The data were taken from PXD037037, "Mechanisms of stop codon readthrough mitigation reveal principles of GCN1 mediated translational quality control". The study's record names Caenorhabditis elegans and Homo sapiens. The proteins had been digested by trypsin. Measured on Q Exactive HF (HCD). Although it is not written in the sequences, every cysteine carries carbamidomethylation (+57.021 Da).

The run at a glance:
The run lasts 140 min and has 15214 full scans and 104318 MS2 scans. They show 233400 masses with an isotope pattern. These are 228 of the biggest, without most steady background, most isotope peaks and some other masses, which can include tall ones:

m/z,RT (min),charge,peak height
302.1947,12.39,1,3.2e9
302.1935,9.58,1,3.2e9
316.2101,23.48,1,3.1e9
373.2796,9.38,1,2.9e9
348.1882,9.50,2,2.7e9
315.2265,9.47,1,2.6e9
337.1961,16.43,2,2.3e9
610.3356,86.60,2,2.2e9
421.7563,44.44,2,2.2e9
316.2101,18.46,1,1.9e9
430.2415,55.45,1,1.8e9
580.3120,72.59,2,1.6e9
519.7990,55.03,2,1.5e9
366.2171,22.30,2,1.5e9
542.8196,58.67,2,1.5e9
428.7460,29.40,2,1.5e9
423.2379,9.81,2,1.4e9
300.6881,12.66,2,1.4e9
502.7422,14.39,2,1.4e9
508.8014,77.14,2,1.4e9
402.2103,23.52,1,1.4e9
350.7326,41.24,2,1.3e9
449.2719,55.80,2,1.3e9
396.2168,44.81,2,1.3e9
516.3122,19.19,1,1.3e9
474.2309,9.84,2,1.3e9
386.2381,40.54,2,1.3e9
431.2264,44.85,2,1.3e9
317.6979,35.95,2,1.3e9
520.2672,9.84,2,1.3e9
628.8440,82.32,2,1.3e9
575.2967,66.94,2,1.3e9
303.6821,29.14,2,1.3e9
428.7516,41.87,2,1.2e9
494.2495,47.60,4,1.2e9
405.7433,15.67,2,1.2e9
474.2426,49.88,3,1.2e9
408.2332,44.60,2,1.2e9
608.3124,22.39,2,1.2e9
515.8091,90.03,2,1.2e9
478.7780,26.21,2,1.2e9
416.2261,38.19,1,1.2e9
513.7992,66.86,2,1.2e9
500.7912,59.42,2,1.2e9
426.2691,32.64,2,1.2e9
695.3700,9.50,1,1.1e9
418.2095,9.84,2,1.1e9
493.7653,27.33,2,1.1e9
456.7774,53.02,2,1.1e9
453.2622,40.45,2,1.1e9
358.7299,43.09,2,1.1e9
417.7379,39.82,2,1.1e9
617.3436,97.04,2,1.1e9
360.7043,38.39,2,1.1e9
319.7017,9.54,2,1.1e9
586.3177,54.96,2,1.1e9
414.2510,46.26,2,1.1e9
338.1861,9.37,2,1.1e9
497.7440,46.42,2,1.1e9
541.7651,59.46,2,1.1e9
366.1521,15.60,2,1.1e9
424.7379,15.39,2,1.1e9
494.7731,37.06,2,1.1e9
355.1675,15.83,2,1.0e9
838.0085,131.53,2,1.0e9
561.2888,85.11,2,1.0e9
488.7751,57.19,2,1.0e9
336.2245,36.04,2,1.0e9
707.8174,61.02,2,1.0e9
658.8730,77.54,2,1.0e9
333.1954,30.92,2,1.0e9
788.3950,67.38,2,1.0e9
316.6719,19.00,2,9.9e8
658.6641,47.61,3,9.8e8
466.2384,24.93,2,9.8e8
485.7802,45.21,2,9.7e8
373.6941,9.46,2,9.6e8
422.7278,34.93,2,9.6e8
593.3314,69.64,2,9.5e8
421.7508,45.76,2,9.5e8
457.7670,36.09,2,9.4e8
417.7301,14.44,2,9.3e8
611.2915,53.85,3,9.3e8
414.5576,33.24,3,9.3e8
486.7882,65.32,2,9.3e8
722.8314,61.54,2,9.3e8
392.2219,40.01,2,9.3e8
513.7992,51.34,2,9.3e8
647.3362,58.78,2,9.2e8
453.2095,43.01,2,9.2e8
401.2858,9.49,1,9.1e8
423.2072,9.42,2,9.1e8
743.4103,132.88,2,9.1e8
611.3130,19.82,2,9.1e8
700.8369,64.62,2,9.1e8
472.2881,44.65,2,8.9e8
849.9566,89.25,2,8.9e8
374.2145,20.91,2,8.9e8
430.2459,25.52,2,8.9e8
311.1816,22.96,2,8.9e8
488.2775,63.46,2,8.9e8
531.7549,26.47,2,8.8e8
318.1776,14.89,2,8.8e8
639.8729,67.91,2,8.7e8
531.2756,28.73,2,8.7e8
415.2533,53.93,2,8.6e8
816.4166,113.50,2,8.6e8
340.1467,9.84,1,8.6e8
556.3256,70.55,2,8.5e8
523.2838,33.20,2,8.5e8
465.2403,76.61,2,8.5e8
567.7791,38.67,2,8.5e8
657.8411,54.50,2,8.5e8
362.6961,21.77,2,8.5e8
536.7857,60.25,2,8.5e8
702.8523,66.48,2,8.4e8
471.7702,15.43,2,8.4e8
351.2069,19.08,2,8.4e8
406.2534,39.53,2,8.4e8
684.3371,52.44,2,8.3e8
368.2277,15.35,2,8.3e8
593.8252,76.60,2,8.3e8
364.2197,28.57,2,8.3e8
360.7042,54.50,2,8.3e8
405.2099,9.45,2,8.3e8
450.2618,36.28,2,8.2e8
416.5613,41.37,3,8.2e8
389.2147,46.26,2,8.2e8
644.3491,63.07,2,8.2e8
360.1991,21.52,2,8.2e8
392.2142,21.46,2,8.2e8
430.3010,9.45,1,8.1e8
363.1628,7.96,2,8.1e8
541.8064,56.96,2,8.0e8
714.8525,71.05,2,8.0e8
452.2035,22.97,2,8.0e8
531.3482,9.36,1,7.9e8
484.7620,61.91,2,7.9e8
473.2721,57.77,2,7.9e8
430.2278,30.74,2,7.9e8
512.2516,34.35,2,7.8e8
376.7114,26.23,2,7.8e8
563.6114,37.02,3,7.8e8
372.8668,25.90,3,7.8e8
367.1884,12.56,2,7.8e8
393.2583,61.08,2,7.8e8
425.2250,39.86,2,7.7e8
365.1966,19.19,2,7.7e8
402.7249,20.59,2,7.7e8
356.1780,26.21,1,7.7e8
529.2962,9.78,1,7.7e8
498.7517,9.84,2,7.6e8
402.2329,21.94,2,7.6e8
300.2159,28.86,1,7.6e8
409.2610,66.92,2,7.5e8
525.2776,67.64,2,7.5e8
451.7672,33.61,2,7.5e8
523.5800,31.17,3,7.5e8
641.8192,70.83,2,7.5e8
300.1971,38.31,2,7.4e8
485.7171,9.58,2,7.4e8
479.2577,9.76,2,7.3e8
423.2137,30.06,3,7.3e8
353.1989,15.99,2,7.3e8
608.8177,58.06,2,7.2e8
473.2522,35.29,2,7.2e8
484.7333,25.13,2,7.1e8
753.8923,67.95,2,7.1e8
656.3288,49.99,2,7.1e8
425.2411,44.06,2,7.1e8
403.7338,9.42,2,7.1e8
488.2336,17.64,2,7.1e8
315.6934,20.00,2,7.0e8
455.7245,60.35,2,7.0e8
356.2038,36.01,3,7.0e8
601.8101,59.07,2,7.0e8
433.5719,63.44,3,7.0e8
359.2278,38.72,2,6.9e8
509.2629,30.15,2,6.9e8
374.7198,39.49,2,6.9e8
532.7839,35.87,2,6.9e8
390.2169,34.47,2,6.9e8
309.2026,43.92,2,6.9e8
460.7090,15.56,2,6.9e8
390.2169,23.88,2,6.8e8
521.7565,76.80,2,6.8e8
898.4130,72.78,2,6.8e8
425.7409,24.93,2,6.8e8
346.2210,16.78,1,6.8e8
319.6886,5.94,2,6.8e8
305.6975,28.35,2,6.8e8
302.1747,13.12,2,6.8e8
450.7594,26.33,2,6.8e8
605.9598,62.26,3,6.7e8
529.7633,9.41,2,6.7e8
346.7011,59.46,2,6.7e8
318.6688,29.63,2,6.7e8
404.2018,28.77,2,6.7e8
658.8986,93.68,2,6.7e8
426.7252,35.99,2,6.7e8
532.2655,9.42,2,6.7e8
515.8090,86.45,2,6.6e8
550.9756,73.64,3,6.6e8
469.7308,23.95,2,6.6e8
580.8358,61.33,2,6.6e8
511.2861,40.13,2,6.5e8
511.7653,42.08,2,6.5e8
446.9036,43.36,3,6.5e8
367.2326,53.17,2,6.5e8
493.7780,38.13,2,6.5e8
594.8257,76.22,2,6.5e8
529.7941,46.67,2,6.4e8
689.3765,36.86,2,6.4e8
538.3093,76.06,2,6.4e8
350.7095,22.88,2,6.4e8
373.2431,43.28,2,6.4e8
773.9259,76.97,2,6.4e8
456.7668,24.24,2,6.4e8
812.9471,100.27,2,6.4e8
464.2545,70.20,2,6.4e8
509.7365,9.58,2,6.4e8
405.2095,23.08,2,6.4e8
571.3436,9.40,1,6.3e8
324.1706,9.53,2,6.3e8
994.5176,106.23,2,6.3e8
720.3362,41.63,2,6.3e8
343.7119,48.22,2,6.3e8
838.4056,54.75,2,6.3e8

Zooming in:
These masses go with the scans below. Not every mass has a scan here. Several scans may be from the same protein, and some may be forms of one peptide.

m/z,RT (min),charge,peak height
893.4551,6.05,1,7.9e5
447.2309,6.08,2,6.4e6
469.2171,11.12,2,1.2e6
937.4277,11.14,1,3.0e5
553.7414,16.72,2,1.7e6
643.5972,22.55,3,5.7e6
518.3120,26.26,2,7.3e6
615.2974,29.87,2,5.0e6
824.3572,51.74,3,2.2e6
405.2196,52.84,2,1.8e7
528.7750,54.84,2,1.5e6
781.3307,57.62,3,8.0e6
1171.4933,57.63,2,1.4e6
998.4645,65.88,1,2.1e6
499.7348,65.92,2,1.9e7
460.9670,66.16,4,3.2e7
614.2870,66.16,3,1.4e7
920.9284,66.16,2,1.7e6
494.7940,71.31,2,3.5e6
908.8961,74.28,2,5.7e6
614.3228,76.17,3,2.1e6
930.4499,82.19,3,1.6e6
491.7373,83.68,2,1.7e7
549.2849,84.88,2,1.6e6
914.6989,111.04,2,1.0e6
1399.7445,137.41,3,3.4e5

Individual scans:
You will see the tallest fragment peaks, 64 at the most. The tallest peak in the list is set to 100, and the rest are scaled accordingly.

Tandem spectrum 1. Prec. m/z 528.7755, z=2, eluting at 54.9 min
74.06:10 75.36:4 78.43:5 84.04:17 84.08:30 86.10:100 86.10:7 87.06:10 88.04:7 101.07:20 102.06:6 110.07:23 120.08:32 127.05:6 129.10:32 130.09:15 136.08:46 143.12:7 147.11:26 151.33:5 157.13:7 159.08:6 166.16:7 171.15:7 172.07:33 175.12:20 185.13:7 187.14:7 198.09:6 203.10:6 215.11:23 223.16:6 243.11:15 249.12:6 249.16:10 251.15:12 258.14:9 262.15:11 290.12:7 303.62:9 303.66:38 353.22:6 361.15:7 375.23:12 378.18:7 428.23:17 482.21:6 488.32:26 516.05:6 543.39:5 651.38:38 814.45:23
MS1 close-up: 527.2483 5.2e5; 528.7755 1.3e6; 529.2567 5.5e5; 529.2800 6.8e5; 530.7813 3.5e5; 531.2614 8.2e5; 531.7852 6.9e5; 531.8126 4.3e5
Interpretation: GGGAYYLISR
Conf.: 0.99
Next best: none
Source protein: Solute carrier family 12 member 2 (SLC12A2, P55011, Homo sapiens) (or a close relative)
Peak labels: 86.10 -> imm(L/I), 87.06 -> a2+, 136.08 -> imm(Y), 172.07 -> b3+, 175.12 -> y1+, 215.11 -> a4+, 243.11 -> b4+, 262.15 -> y2+, 375.23 -> y3+, 488.32 -> y4+, 651.38 -> y5+, 814.45 -> y6+

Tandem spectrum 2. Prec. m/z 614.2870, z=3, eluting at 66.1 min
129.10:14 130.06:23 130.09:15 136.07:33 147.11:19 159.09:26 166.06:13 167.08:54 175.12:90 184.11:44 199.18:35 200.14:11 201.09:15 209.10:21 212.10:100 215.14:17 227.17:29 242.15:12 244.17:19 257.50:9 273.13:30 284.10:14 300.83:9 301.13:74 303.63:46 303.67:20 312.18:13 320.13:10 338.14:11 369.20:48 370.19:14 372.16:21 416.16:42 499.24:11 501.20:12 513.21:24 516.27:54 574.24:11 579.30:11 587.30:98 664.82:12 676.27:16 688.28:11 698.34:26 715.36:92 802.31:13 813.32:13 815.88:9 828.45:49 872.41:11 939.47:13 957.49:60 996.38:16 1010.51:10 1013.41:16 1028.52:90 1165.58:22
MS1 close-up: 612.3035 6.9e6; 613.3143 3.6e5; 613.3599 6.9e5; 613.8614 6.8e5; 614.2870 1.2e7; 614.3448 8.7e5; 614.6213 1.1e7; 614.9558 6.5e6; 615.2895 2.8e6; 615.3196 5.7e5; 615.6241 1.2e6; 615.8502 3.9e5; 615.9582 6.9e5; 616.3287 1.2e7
Interpretation: PNWDYHAEIQAFGHR
Conf.: 0.99
Next best: none
Source protein: Large ribosomal subunit protein mL44 (MRPL44, Q9H9J2, Homo sapiens)
Peak labels: 136.07 -> imm(Y), 159.09 -> imm(W), 175.12 -> y1+, 184.11 -> a2+, 201.09 -> AE internal, 209.10 -> HA internal, 212.10 -> b2+, 242.15 -> IQ internal, 273.13 -> NW-CO internal, 301.13 -> NW internal, 312.18 -> y2+, 320.13 -> HAE-H2O internal, 338.14 -> HAE internal, 369.20 -> y3+, 372.16 -> YHA internal, 416.16 -> NWD internal, 499.24 -> y4-NH3+, 501.20 -> YHAE internal, 513.21 -> b4+, 516.27 -> y4+, 587.30 -> y5+, 664.82 -> y11++, 676.27 -> b5+, 698.34 -> y6-NH3+, 715.36 -> y6+, 828.45 -> y7+, 939.47 -> y8-H2O+, 957.49 -> y8+, 996.38 -> b8-NH3+, 1010.51 -> y9-H2O+, 1013.41 -> b8+, 1028.52 -> y9+, 1165.58 -> y10+

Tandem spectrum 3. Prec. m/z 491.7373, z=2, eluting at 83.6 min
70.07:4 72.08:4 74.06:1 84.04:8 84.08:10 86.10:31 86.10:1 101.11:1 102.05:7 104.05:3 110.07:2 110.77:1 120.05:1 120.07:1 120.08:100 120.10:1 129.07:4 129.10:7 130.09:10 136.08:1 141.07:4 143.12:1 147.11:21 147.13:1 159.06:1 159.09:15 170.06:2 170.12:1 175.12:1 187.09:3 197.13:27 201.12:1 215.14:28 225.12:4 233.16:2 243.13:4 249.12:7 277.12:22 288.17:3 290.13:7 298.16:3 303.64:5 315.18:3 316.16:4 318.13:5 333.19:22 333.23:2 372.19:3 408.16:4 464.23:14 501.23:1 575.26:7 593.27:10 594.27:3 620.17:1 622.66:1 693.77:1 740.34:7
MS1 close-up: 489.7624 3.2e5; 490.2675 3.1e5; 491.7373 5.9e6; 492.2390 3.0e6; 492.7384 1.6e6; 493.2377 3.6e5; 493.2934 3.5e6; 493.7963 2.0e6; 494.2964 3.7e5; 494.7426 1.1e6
Interpretation: ELFEMWK
Conf.: 0.99
Next best: none
Source protein: Large ribosomal subunit protein mL44 (MRPL44, Q9H9J2, Homo sapiens)
Peak labels: 84.04 -> imm(E-H2O), 84.08 -> imm(K-NH3), 86.10 -> imm(L/I), 101.11 -> imm(K), 102.05 -> a1+, 104.05 -> imm(M), 120.08 -> imm(F), 129.10 -> y1-H2O+, 130.09 -> y1-NH3+, 147.11 -> y1+, 159.09 -> imm(W), 215.14 -> a2+, 225.12 -> b2-H2O+, 243.13 -> b2+, 249.12 -> FE-CO internal, 277.12 -> FE internal, 290.13 -> MW-CO internal, 315.18 -> y2-H2O+, 316.16 -> y2-NH3+, 318.13 -> MW internal, 333.19 -> y2+, 372.19 -> b3-H2O+, 408.16 -> FEM internal, 464.23 -> y3+, 501.23 -> b4-H2O+, 575.26 -> y4-H2O+, 593.27 -> y4+, 740.34 -> y5+

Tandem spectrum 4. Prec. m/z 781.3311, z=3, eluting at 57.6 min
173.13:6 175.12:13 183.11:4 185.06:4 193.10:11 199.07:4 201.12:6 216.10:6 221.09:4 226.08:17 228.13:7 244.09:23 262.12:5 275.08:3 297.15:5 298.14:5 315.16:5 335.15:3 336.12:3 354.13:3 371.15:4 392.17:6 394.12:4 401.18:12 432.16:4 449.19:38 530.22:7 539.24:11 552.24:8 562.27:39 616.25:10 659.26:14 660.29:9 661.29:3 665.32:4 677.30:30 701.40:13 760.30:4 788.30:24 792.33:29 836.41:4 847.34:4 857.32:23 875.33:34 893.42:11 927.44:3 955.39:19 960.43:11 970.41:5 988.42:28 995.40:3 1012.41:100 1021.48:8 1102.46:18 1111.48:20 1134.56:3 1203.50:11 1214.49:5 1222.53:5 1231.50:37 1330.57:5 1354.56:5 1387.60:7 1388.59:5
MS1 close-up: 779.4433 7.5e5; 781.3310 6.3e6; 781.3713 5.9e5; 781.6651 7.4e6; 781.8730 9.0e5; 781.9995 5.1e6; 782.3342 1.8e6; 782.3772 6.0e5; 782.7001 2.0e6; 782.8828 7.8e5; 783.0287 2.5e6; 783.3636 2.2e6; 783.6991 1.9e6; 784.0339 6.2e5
Interpretation: REDEEESLNEVGYDDIGGCR
Conf.: 0.99
Next best: none
Source protein: Transitional endoplasmic reticulum ATPase (VCP, P55072, Homo sapiens)
Peak labels: 173.13 -> SL-CO internal, 175.12 -> y1+, 183.11 -> SL-H2O internal, 193.10 -> GY-CO internal, 201.12 -> SL internal, 216.10 -> NE-CO internal, 221.09 -> GY internal, 226.08 -> NE-H2O internal, 228.13 -> LN internal, 244.09 -> NE internal, 275.08 -> GGC internal, 297.15 -> SLN-H2O internal, 315.16 -> SLN internal, 335.15 -> y2+, 336.12 -> GYD internal, 392.17 -> y3+, 394.12 -> YDD internal, 401.18 -> b3+, 432.16 -> y4-NH3+, 449.19 -> y4+, 530.22 -> b4+, 562.27 -> y5+, 616.25 -> b10++, 659.26 -> b5+, 677.30 -> y6+, 760.30 -> a6+, 788.30 -> b6+, 792.33 -> y7+, 847.34 -> a7+, 857.32 -> b7-H2O+, 875.33 -> b7+, 955.39 -> y8+, 960.43 -> a8+, 970.41 -> b8-H2O+, 988.42 -> b8+, 995.40 -> y9-NH3+, 1012.41 -> y9+, 1102.46 -> b9+, 1111.48 -> y10+, 1203.50 -> a10+, 1214.49 -> b10-NH3+, 1231.50 -> b10+, 1330.57 -> b11+, 1354.56 -> y12+, 1387.60 -> b12+

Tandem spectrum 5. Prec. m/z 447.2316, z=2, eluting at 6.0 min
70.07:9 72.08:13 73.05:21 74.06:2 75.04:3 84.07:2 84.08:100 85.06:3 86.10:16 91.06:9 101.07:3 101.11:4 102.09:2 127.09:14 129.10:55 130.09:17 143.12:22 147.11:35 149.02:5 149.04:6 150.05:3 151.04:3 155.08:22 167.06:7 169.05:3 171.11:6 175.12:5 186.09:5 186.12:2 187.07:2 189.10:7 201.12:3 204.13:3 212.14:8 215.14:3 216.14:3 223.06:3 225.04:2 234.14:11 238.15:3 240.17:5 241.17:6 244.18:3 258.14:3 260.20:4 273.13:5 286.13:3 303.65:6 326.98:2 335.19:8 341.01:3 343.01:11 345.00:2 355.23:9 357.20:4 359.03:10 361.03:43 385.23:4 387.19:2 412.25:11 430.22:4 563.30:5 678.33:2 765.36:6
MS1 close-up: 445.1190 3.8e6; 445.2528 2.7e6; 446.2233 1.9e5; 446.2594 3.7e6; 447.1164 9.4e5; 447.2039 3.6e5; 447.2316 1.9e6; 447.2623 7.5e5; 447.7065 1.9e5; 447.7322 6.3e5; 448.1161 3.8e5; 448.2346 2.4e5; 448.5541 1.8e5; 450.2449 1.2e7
Interpretation: KSDLDTSK
Conf.: 0.99
Next best: none
Source protein: Solute carrier family 12 member 2 (SLC12A2, P55011, Homo sapiens)
Peak labels: 74.06 -> imm(T), 84.08 -> imm(K-NH3), 86.10 -> imm(L/I), 101.11 -> a1+, 129.10 -> y1-H2O+, 130.09 -> y1-NH3+, 147.11 -> y1+, 216.14 -> b2+, 234.14 -> y2+, 335.19 -> y3+, 563.30 -> y5+, 678.33 -> y6+, 765.36 -> y7+

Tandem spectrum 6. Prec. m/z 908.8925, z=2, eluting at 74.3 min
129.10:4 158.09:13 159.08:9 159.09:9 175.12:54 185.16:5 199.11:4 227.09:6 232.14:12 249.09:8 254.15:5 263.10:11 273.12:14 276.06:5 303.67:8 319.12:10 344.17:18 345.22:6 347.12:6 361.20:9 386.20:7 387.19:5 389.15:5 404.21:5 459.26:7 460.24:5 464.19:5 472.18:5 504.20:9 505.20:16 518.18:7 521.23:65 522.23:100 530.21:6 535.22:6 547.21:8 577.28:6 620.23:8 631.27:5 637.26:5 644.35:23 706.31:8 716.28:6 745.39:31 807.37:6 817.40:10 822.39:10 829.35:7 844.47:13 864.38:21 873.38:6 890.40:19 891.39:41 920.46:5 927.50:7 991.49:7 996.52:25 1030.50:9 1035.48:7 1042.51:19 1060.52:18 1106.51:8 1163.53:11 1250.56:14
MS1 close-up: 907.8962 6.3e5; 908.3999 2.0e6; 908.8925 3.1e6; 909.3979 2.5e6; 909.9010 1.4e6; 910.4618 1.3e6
Interpretation: M[+15.9949]TNGFSGADLTEICQ[+0.9840]R
Conf.: 0.99
Next best: none
Source protein: Transitional endoplasmic reticulum ATPase (VCP, P55072, Homo sapiens)
Peak labels: 158.09 -> y1-NH3+, 175.12 -> y1+, 249.09 -> b2+, 464.19 -> y3+, 577.28 -> y4+, 706.31 -> y5+, 807.37 -> y6+, 920.46 -> y7+, 1035.48 -> y8+, 1106.51 -> y9+, 1163.53 -> y10+, 1250.56 -> y11+

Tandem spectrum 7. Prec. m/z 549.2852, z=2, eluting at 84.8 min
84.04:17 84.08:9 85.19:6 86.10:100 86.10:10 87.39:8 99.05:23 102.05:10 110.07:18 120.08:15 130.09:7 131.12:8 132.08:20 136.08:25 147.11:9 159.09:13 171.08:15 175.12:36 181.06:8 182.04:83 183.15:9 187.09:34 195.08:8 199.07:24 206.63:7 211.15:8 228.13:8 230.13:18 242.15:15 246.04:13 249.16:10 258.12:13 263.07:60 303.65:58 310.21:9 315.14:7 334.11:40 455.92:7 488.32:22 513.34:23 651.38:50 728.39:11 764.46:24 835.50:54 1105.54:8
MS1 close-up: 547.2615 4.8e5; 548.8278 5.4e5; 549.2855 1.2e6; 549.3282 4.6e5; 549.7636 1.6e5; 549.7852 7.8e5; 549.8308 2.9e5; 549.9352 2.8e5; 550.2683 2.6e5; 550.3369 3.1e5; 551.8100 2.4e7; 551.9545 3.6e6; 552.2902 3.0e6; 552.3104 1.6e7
Interpretation: DM[+15.9949]ALYSLLR
Conf.: 0.99
Next best: none
Source protein: GPI-N-acetylgalactosamine transferase PGAP4 (PGAP4, Q9BRR3, Homo sapiens)
Peak labels: 86.10 -> imm(L/I), 136.08 -> imm(Y), 175.12 -> y1+, 199.07 -> b2-CH4SO+, 263.07 -> b2+, 334.11 -> b3+, 488.32 -> y4+, 651.38 -> y5+, 764.46 -> y6+, 835.50 -> y7+

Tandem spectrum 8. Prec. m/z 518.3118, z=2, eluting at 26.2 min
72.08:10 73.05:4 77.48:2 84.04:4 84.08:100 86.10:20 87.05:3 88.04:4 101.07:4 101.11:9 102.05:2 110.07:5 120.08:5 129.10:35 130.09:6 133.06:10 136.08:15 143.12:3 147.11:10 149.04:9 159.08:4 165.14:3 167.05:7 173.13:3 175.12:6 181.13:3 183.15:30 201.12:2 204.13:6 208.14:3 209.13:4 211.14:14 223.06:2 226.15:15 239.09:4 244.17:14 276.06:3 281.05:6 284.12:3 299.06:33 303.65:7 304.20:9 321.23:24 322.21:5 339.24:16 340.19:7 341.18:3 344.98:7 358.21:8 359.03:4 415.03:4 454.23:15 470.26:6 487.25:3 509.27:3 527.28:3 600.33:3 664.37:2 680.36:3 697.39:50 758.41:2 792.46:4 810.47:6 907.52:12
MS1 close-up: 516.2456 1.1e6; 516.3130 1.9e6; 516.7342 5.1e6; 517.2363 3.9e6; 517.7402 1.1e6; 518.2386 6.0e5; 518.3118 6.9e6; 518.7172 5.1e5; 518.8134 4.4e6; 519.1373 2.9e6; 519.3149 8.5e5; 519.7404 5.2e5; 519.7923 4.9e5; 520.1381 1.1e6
Interpretation: KPIPLENPK
Conf.: 0.99
Next best: none
Source protein: Nucleolar complex protein 3 homolog (NOC3L, Q8WTT2, Homo sapiens)
Peak labels: 84.04 -> imm(E-H2O), 84.08 -> imm(K-NH3), 86.10 -> imm(L/I), 87.05 -> imm(N), 101.11 -> a1+, 102.05 -> imm(E), 129.10 -> y1-H2O+, 130.09 -> y1-NH3+, 147.11 -> y1+, 208.14 -> b2-H2O+, 209.13 -> b2-NH3+, 226.15 -> b2+, 244.17 -> y2+, 321.23 -> b3-H2O+, 322.21 -> b3-NH3+, 339.24 -> b3+, 340.19 -> PLE internal, 341.18 -> y3-NH3+, 358.21 -> y3+, 454.23 -> PLEN internal, 487.25 -> y4+, 600.33 -> y5+, 664.37 -> PIPLEN internal, 680.36 -> y6-NH3+, 697.39 -> y6+, 792.46 -> b7+, 810.47 -> y7+, 907.52 -> y8+

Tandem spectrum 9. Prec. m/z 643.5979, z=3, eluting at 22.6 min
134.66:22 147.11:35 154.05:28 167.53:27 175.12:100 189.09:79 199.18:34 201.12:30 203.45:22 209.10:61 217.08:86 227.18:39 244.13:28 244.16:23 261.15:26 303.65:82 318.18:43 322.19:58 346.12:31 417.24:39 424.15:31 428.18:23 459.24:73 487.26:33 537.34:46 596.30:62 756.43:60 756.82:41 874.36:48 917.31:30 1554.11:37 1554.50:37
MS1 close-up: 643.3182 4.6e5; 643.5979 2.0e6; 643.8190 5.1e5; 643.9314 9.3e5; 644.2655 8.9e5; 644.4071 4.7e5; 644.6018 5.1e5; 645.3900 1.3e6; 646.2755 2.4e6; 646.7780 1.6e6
Interpretation: no confident match

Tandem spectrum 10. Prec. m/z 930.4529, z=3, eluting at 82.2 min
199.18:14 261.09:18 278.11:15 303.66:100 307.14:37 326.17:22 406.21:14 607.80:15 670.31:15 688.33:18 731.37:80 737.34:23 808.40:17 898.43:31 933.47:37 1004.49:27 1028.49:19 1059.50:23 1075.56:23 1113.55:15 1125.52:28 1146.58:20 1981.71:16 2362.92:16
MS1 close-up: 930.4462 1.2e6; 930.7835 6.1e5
Interpretation: YNPSSHVLSGACAGAVAAAATTPLDVCK via the M+1 peak
Conf.: 0.90
Next best: none
Source protein: Mitoferrin-2 (SLC25A28, Q96A46, Homo sapiens)
Peak labels: 261.09 -> b2-NH3+, 278.11 -> b2+, 307.14 -> y2+, 326.17 -> PLD internal, 406.21 -> y3+, 731.37 -> y6+, 898.43 -> b8+, 933.47 -> y8+, 1004.49 -> y9+, 1075.56 -> y10+, 1113.55 -> b11+, 1146.58 -> y11+

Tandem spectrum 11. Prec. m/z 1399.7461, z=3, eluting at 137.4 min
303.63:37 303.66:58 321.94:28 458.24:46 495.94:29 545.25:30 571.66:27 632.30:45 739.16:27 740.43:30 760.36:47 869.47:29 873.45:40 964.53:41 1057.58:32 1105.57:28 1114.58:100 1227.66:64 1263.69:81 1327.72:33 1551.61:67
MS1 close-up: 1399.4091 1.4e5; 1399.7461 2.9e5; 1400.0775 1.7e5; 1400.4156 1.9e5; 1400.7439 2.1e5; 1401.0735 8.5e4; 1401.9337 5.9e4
Interpretation: NLAVEQLTLSEEFPVPPAVLQQTFFAVIGALLQSSGPER via the M+1 peak
Conf.: 0.60
Next best: something unlisted (confidence 0.40)
Source protein: Large ribosomal subunit protein mL44 (MRPL44, Q9H9J2, Homo sapiens), if the peptide is right
Peak labels: 458.24 -> y4+, 632.30 -> y6+, 760.36 -> y7+, 869.47 -> b8+, 873.45 -> y8+, 964.53 -> b9-H2O+, 1057.58 -> y10+, 1114.58 -> y11+, 1227.66 -> y12+, 1263.69 -> y24++

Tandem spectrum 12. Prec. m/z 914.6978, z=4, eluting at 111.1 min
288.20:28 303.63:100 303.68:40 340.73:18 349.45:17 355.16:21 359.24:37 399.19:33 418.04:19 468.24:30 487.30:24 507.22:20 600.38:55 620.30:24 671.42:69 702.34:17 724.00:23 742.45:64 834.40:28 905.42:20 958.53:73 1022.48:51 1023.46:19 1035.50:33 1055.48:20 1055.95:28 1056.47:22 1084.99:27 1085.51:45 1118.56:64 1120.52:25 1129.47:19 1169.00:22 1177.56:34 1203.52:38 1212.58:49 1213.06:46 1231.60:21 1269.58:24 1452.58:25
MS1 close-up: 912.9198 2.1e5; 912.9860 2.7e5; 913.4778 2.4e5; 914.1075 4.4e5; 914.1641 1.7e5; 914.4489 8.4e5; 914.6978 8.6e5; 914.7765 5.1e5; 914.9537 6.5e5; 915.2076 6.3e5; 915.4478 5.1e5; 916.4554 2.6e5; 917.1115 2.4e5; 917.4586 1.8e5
Interpretation: LADDVDLEQVAN[-17.0265]ETHGHVGADLAALCSEAALQAIR
Conf.: 0.20
Next best: LADDVDLEQ[-17.0265]VANETHGHVGADLAALCSEAALQAIR (confidence 0.10); something unlisted (confidence 0.70)
The fragments leave the site open.
Source protein: Transitional endoplasmic reticulum ATPase (VCP, P55072, Homo sapiens), if the peptide is right
Peak labels under the best match: 288.20 -> y2+, 359.24 -> y3+, 487.30 -> y4+, 600.38 -> y5+, 671.42 -> y6+, 724.00 -> b21+++, 742.45 -> y7+, 905.42 -> b17-H2O++, 958.53 -> y9+, 1085.51 -> b21++, 1118.56 -> y10+, 1177.56 -> b23++, 1213.06 -> b24++

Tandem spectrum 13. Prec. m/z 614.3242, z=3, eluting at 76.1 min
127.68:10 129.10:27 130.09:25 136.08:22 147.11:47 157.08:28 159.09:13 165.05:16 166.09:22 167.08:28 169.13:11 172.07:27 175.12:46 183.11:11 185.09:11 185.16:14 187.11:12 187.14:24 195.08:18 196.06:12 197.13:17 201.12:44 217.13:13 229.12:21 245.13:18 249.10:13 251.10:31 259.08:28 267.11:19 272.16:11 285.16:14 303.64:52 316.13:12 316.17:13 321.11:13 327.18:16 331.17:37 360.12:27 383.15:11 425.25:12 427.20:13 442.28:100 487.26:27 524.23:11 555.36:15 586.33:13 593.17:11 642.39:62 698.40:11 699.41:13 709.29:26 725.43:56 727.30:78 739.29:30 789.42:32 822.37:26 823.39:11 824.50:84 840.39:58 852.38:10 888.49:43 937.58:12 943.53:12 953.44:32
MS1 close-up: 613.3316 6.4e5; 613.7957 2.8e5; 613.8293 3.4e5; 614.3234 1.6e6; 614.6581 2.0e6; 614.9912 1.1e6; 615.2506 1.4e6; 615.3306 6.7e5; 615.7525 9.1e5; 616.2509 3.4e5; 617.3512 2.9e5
Interpretation: EHSSTANIIVM[+15.9949]SLPVAR
Conf.: 0.99
Next best: none
Source protein: Solute carrier family 12 member 2 (SLC12A2, P55011, Homo sapiens)
Peak labels: 175.12 -> y1+, 249.10 -> b2-H2O+, 267.11 -> b2+, 425.25 -> y4-NH3+, 442.28 -> y4+, 555.36 -> y5+, 642.39 -> y6+, 709.29 -> b7-H2O+, 725.43 -> y7-CH4SO+, 727.30 -> b7+, 789.42 -> y7+, 822.37 -> b8-H2O+, 824.50 -> y8-CH4SO+, 840.39 -> b8+, 888.49 -> y8+, 937.58 -> y9-CH4SO+

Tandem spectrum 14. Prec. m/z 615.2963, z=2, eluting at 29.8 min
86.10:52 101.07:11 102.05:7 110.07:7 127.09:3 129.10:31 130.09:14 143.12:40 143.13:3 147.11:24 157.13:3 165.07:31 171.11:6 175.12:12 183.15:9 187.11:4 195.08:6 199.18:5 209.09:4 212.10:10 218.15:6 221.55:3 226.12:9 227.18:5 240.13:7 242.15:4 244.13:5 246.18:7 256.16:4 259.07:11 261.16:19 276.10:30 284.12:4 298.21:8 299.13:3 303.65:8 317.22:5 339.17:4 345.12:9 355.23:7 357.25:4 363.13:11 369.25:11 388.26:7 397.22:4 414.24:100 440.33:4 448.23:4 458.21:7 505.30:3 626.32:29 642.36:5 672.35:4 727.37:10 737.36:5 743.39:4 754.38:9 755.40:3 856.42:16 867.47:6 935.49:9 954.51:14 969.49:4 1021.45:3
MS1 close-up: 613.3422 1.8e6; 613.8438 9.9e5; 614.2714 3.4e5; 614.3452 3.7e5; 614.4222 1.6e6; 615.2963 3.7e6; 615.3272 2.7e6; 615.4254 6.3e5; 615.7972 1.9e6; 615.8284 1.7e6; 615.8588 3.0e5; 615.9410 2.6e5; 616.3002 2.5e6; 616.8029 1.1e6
Interpretation: M[+15.9949]QSLQPDPAAR
Conf.: 0.99
Next best: none
Source protein: Mitoferrin-2 (SLC25A28, Q96A46, Homo sapiens)
Peak labels: 86.10 -> imm(L/I), 101.07 -> imm(Q), 175.12 -> y1+, 212.10 -> b2-CH4SO+, 226.12 -> QP internal, 240.13 -> PAA internal, 242.15 -> LQ internal, 259.07 -> b2-NH3+, 276.10 -> b2+, 284.12 -> DPA internal, 299.13 -> b3-CH4SO+, 345.12 -> b3-H2O+, 363.13 -> b3+, 397.22 -> y4-NH3+, 414.24 -> y4+, 458.21 -> b4-H2O+, 626.32 -> y6+, 737.36 -> y7-NH3+, 754.38 -> y7+, 867.47 -> y8+

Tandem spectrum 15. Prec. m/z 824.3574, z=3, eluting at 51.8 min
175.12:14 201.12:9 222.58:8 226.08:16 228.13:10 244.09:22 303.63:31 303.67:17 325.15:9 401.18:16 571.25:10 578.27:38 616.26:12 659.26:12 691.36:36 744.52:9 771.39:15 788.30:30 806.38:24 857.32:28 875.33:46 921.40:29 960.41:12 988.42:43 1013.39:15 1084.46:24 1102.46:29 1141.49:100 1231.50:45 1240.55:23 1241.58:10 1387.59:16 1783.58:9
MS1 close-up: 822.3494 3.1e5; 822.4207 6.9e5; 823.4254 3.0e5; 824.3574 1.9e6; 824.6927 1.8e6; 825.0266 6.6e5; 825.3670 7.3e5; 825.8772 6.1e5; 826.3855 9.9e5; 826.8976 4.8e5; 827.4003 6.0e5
Relative to scan 4, this peptide measures about 129.08 Da heavier. Recurring here: scan 4's b3+, b5+, b6+, b7+, b8+, b9+, b10+ and b12+. Moved by the same mass: scan 4's y4+ to 578.27 (y5+ here), y5+ to 691.36 (y6+ here), y6+ to 806.38 (y7+ here), y7+ to 921.40 (y8+ here), y8+ to 1084.46 (y9+ here).
Interpretation: REDEEESLNEVGYDDIGGCR[+0.9840]K
Conf.: 0.80
Next best: something unlisted (confidence 0.20)
Source protein: Transitional endoplasmic reticulum ATPase (VCP, P55072, Homo sapiens), if the peptide is right
Peak labels: 201.12 -> SL internal, 226.08 -> NE-H2O internal, 228.13 -> LN internal, 244.09 -> NE internal, 401.18 -> b3+, 571.25 -> y10++, 578.27 -> y5+, 659.26 -> b5+, 691.36 -> y6+, 788.30 -> b6+, 806.38 -> y7+, 857.32 -> b7-H2O+, 875.33 -> b7+, 921.40 -> y8+, 988.42 -> b8+, 1084.46 -> y9+, 1102.46 -> b9+, 1141.49 -> y10+, 1231.50 -> b10+, 1240.55 -> y11+, 1387.59 -> b12+

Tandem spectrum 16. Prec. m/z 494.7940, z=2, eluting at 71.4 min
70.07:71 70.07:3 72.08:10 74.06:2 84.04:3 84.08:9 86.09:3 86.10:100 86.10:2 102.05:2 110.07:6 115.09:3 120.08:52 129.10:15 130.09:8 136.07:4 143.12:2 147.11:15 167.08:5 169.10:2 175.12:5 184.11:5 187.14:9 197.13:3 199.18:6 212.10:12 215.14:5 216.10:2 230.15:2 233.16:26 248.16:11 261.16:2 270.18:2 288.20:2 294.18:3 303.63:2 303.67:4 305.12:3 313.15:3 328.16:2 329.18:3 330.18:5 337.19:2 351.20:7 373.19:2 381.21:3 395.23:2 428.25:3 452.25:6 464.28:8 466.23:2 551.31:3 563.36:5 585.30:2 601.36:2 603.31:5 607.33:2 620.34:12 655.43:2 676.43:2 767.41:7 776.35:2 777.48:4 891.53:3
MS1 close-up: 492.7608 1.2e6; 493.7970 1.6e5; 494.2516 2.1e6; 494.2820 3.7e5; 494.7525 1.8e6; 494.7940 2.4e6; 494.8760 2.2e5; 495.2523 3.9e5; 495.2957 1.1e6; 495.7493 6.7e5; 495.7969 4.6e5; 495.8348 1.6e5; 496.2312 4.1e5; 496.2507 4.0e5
Interpretation: PNTLVLGFK
Conf.: 0.99
Next best: none
Source protein: Solute carrier family 12 member 2 (SLC12A2, P55011, Homo sapiens)
Peak labels: 70.07 -> imm(P), 72.08 -> imm(V), 74.06 -> imm(T), 84.08 -> imm(K-NH3), 86.10 -> imm(L/I), 120.08 -> imm(F), 129.10 -> y1-H2O+, 130.09 -> y1-NH3+, 147.11 -> y1+, 184.11 -> a2+, 187.14 -> TL-CO internal, 197.13 -> TL-H2O internal, 212.10 -> b2+, 215.14 -> TL internal, 216.10 -> NT internal, 270.18 -> VLG internal, 294.18 -> y2+, 313.15 -> b3+, 329.18 -> NTL internal, 351.20 -> y3+, 428.25 -> NTLV internal, 464.28 -> y4+, 563.36 -> y5+, 676.43 -> y6+, 777.48 -> y7+, 891.53 -> y8+

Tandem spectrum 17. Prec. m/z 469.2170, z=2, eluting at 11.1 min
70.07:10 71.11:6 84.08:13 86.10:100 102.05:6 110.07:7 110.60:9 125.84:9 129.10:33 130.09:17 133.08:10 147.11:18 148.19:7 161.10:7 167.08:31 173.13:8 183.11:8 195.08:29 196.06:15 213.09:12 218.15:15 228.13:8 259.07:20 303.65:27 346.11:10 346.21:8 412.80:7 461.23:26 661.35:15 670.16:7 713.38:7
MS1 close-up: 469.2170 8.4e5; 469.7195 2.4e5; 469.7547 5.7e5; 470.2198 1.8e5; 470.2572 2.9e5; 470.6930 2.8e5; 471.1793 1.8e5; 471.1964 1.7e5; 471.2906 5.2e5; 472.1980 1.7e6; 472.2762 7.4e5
Interpretation: EM[+15.9949]SIDQAK
Conf.: 0.99
Next best: none
Source protein: Solute carrier family 12 member 2 (SLC12A2, P55011, Homo sapiens)
Peak labels: 84.08 -> imm(K-NH3), 86.10 -> imm(L/I), 102.05 -> a1+, 129.10 -> y1-H2O+, 130.09 -> y1-NH3+, 147.11 -> y1+, 213.09 -> b2-CH4SO+, 218.15 -> y2+, 259.07 -> b2-H2O+, 346.11 -> b3-H2O+, 346.21 -> y3+, 461.23 -> y4+, 661.35 -> y6+

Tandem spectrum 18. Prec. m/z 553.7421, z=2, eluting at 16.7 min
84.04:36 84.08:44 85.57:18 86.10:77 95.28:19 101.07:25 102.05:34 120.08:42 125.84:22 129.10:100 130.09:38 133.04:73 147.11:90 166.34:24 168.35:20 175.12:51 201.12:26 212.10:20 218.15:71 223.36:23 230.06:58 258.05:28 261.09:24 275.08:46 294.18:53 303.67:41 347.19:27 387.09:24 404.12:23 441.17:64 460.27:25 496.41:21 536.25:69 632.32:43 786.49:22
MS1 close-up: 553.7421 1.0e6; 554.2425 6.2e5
Interpretation: CNEAGDIEAK
Conf.: 0.99
Next best: none
Source protein: Protein FRG1 (FRG1, Q14331, Homo sapiens)
Peak labels: 84.04 -> imm(E-H2O), 84.08 -> imm(K-NH3), 86.10 -> imm(L/I), 102.05 -> imm(E), 129.10 -> y1-H2O+, 130.09 -> y1-NH3+, 133.04 -> a1+, 147.11 -> y1+, 201.12 -> y2-NH3+, 218.15 -> y2+, 258.05 -> b2-NH3+, 275.08 -> b2+, 347.19 -> y3+, 387.09 -> b3-NH3+, 404.12 -> b3+, 460.27 -> y4+, 632.32 -> y6+

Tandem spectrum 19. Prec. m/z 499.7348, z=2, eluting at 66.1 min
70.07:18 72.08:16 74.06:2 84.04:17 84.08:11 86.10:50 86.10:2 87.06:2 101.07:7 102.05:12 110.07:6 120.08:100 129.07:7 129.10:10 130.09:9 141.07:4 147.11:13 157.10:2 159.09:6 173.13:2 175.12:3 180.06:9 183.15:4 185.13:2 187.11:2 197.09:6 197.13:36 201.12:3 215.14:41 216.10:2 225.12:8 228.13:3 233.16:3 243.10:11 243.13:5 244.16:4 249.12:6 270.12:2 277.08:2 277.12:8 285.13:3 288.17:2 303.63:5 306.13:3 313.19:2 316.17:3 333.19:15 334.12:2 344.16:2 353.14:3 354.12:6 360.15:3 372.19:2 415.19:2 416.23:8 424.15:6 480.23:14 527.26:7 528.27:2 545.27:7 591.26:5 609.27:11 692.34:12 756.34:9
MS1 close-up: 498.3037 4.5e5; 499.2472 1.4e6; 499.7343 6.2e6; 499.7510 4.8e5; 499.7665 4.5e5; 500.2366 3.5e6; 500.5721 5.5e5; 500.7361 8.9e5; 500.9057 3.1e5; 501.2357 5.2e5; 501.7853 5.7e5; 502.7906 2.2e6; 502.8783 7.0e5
Relative to scan 3, the neutral mass is about 16.00 Da heavier. Shared peaks include scan 3's b2+, y1+ and y2+. Moved by the same mass: scan 3's y3+ to 480.23, y4+ to 609.27, y5+ to 756.34.
Interpretation: ELFEM[+15.9949]WK
Conf.: 0.99
Next best: none
Source protein: Large ribosomal subunit protein mL44 (MRPL44, Q9H9J2, Homo sapiens)
Peak labels: 84.04 -> imm(E-H2O), 84.08 -> imm(K-NH3), 86.10 -> imm(L/I), 102.05 -> a1+, 120.08 -> imm(F), 129.10 -> y1-H2O+, 130.09 -> y1-NH3+, 147.11 -> y1+, 159.09 -> imm(W), 215.14 -> a2+, 225.12 -> b2-H2O+, 243.13 -> b2+, 249.12 -> FE-CO internal, 277.08 -> EM[+15.9949] internal, 277.12 -> FE internal, 306.13 -> M[+15.9949]W-CO internal, 316.17 -> y2-NH3+, 333.19 -> y2+, 334.12 -> M[+15.9949]W internal, 372.19 -> b3-H2O+, 416.23 -> y3-CH4SO+, 424.15 -> FEM[+15.9949] internal, 480.23 -> y3+, 545.27 -> y4-CH4SO+, 591.26 -> y4-H2O+, 609.27 -> y4+, 692.34 -> y5-CH4SO+, 756.34 -> y5+

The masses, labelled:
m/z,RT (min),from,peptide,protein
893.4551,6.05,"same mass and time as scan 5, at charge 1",KSDLDTSK,SLC12A2
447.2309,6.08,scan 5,KSDLDTSK,SLC12A2
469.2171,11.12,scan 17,EM[+15.9949]SIDQAK,SLC12A2
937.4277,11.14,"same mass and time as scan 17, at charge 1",EM[+15.9949]SIDQAK,SLC12A2
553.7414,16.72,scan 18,CNEAGDIEAK,FRG1
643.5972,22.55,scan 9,not assigned,-
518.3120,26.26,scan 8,KPIPLENPK,NOC3L
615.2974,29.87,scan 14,M[+15.9949]QSLQPDPAAR,SLC25A28
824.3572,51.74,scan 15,REDEEESLNEVGYDDIGGCR[+0.9840]K (uncertain),"VCP, if the peptide is right"
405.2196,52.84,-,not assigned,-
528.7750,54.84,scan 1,GGGAYYLISR,SLC12A2 (or a close relative)
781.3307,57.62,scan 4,REDEEESLNEVGYDDIGGCR,VCP
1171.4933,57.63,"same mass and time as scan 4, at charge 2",REDEEESLNEVGYDDIGGCR,VCP
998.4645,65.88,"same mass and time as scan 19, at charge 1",ELFEM[+15.9949]WK,MRPL44
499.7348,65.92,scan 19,ELFEM[+15.9949]WK,MRPL44
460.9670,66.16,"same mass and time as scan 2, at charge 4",PNWDYHAEIQAFGHR,MRPL44
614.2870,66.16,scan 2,PNWDYHAEIQAFGHR,MRPL44
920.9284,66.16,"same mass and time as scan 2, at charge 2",PNWDYHAEIQAFGHR,MRPL44
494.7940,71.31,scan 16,PNTLVLGFK,SLC12A2
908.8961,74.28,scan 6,M[+15.9949]TNGFSGADLTEICQ[+0.9840]R,VCP
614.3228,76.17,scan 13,EHSSTANIIVM[+15.9949]SLPVAR,SLC12A2
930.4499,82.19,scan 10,YNPSSHVLSGACAGAVAAAATTPLDVCK via the M+1 peak,SLC25A28
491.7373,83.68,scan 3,ELFEMWK,MRPL44
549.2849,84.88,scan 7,DM[+15.9949]ALYSLLR,PGAP4
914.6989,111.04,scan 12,LADDVDLEQVAN[-17.0265]ETHGHVGADLAALCSEAALQAIR (only a guess),"VCP, if the peptide is right"
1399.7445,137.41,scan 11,NLAVEQLTLSEEFPVPPAVLQQTFFAVIGALLQSSGPER via the M+1 peak (uncertain),"MRPL44, if the peptide is right"

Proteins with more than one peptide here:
- Scans 1, 5, 13, 16 and 17: 5 peptides of Solute carrier family 12 member 2 (SLC12A2, P55011, Homo sapiens). These scans cover residues 349-358, 834-841, 881-889, 959-966 and 1158-1174 of its 1212 residues. 1 of the peptides could also come from a close relative.
- Scans 2, 3 and 19: 2 peptides of Large ribosomal subunit protein mL44 (MRPL44, Q9H9J2, Homo sapiens). These scans cover residues 64-78 and 227-233 of its 332 residues. Scan 11 may belong here too.
- Scans 4 and 6: 2 peptides of Transitional endoplasmic reticulum ATPase (VCP, P55072, Homo sapiens). These scans cover residues 191-210 and 678-693 of its 806 residues. Scans 12 and 15 may belong here too.
- Scans 10 and 14: 2 peptides of Mitoferrin-2 (SLC25A28, Q96A46, Homo sapiens). These scans cover residues 100-110 and 259-286 of its 364 residues.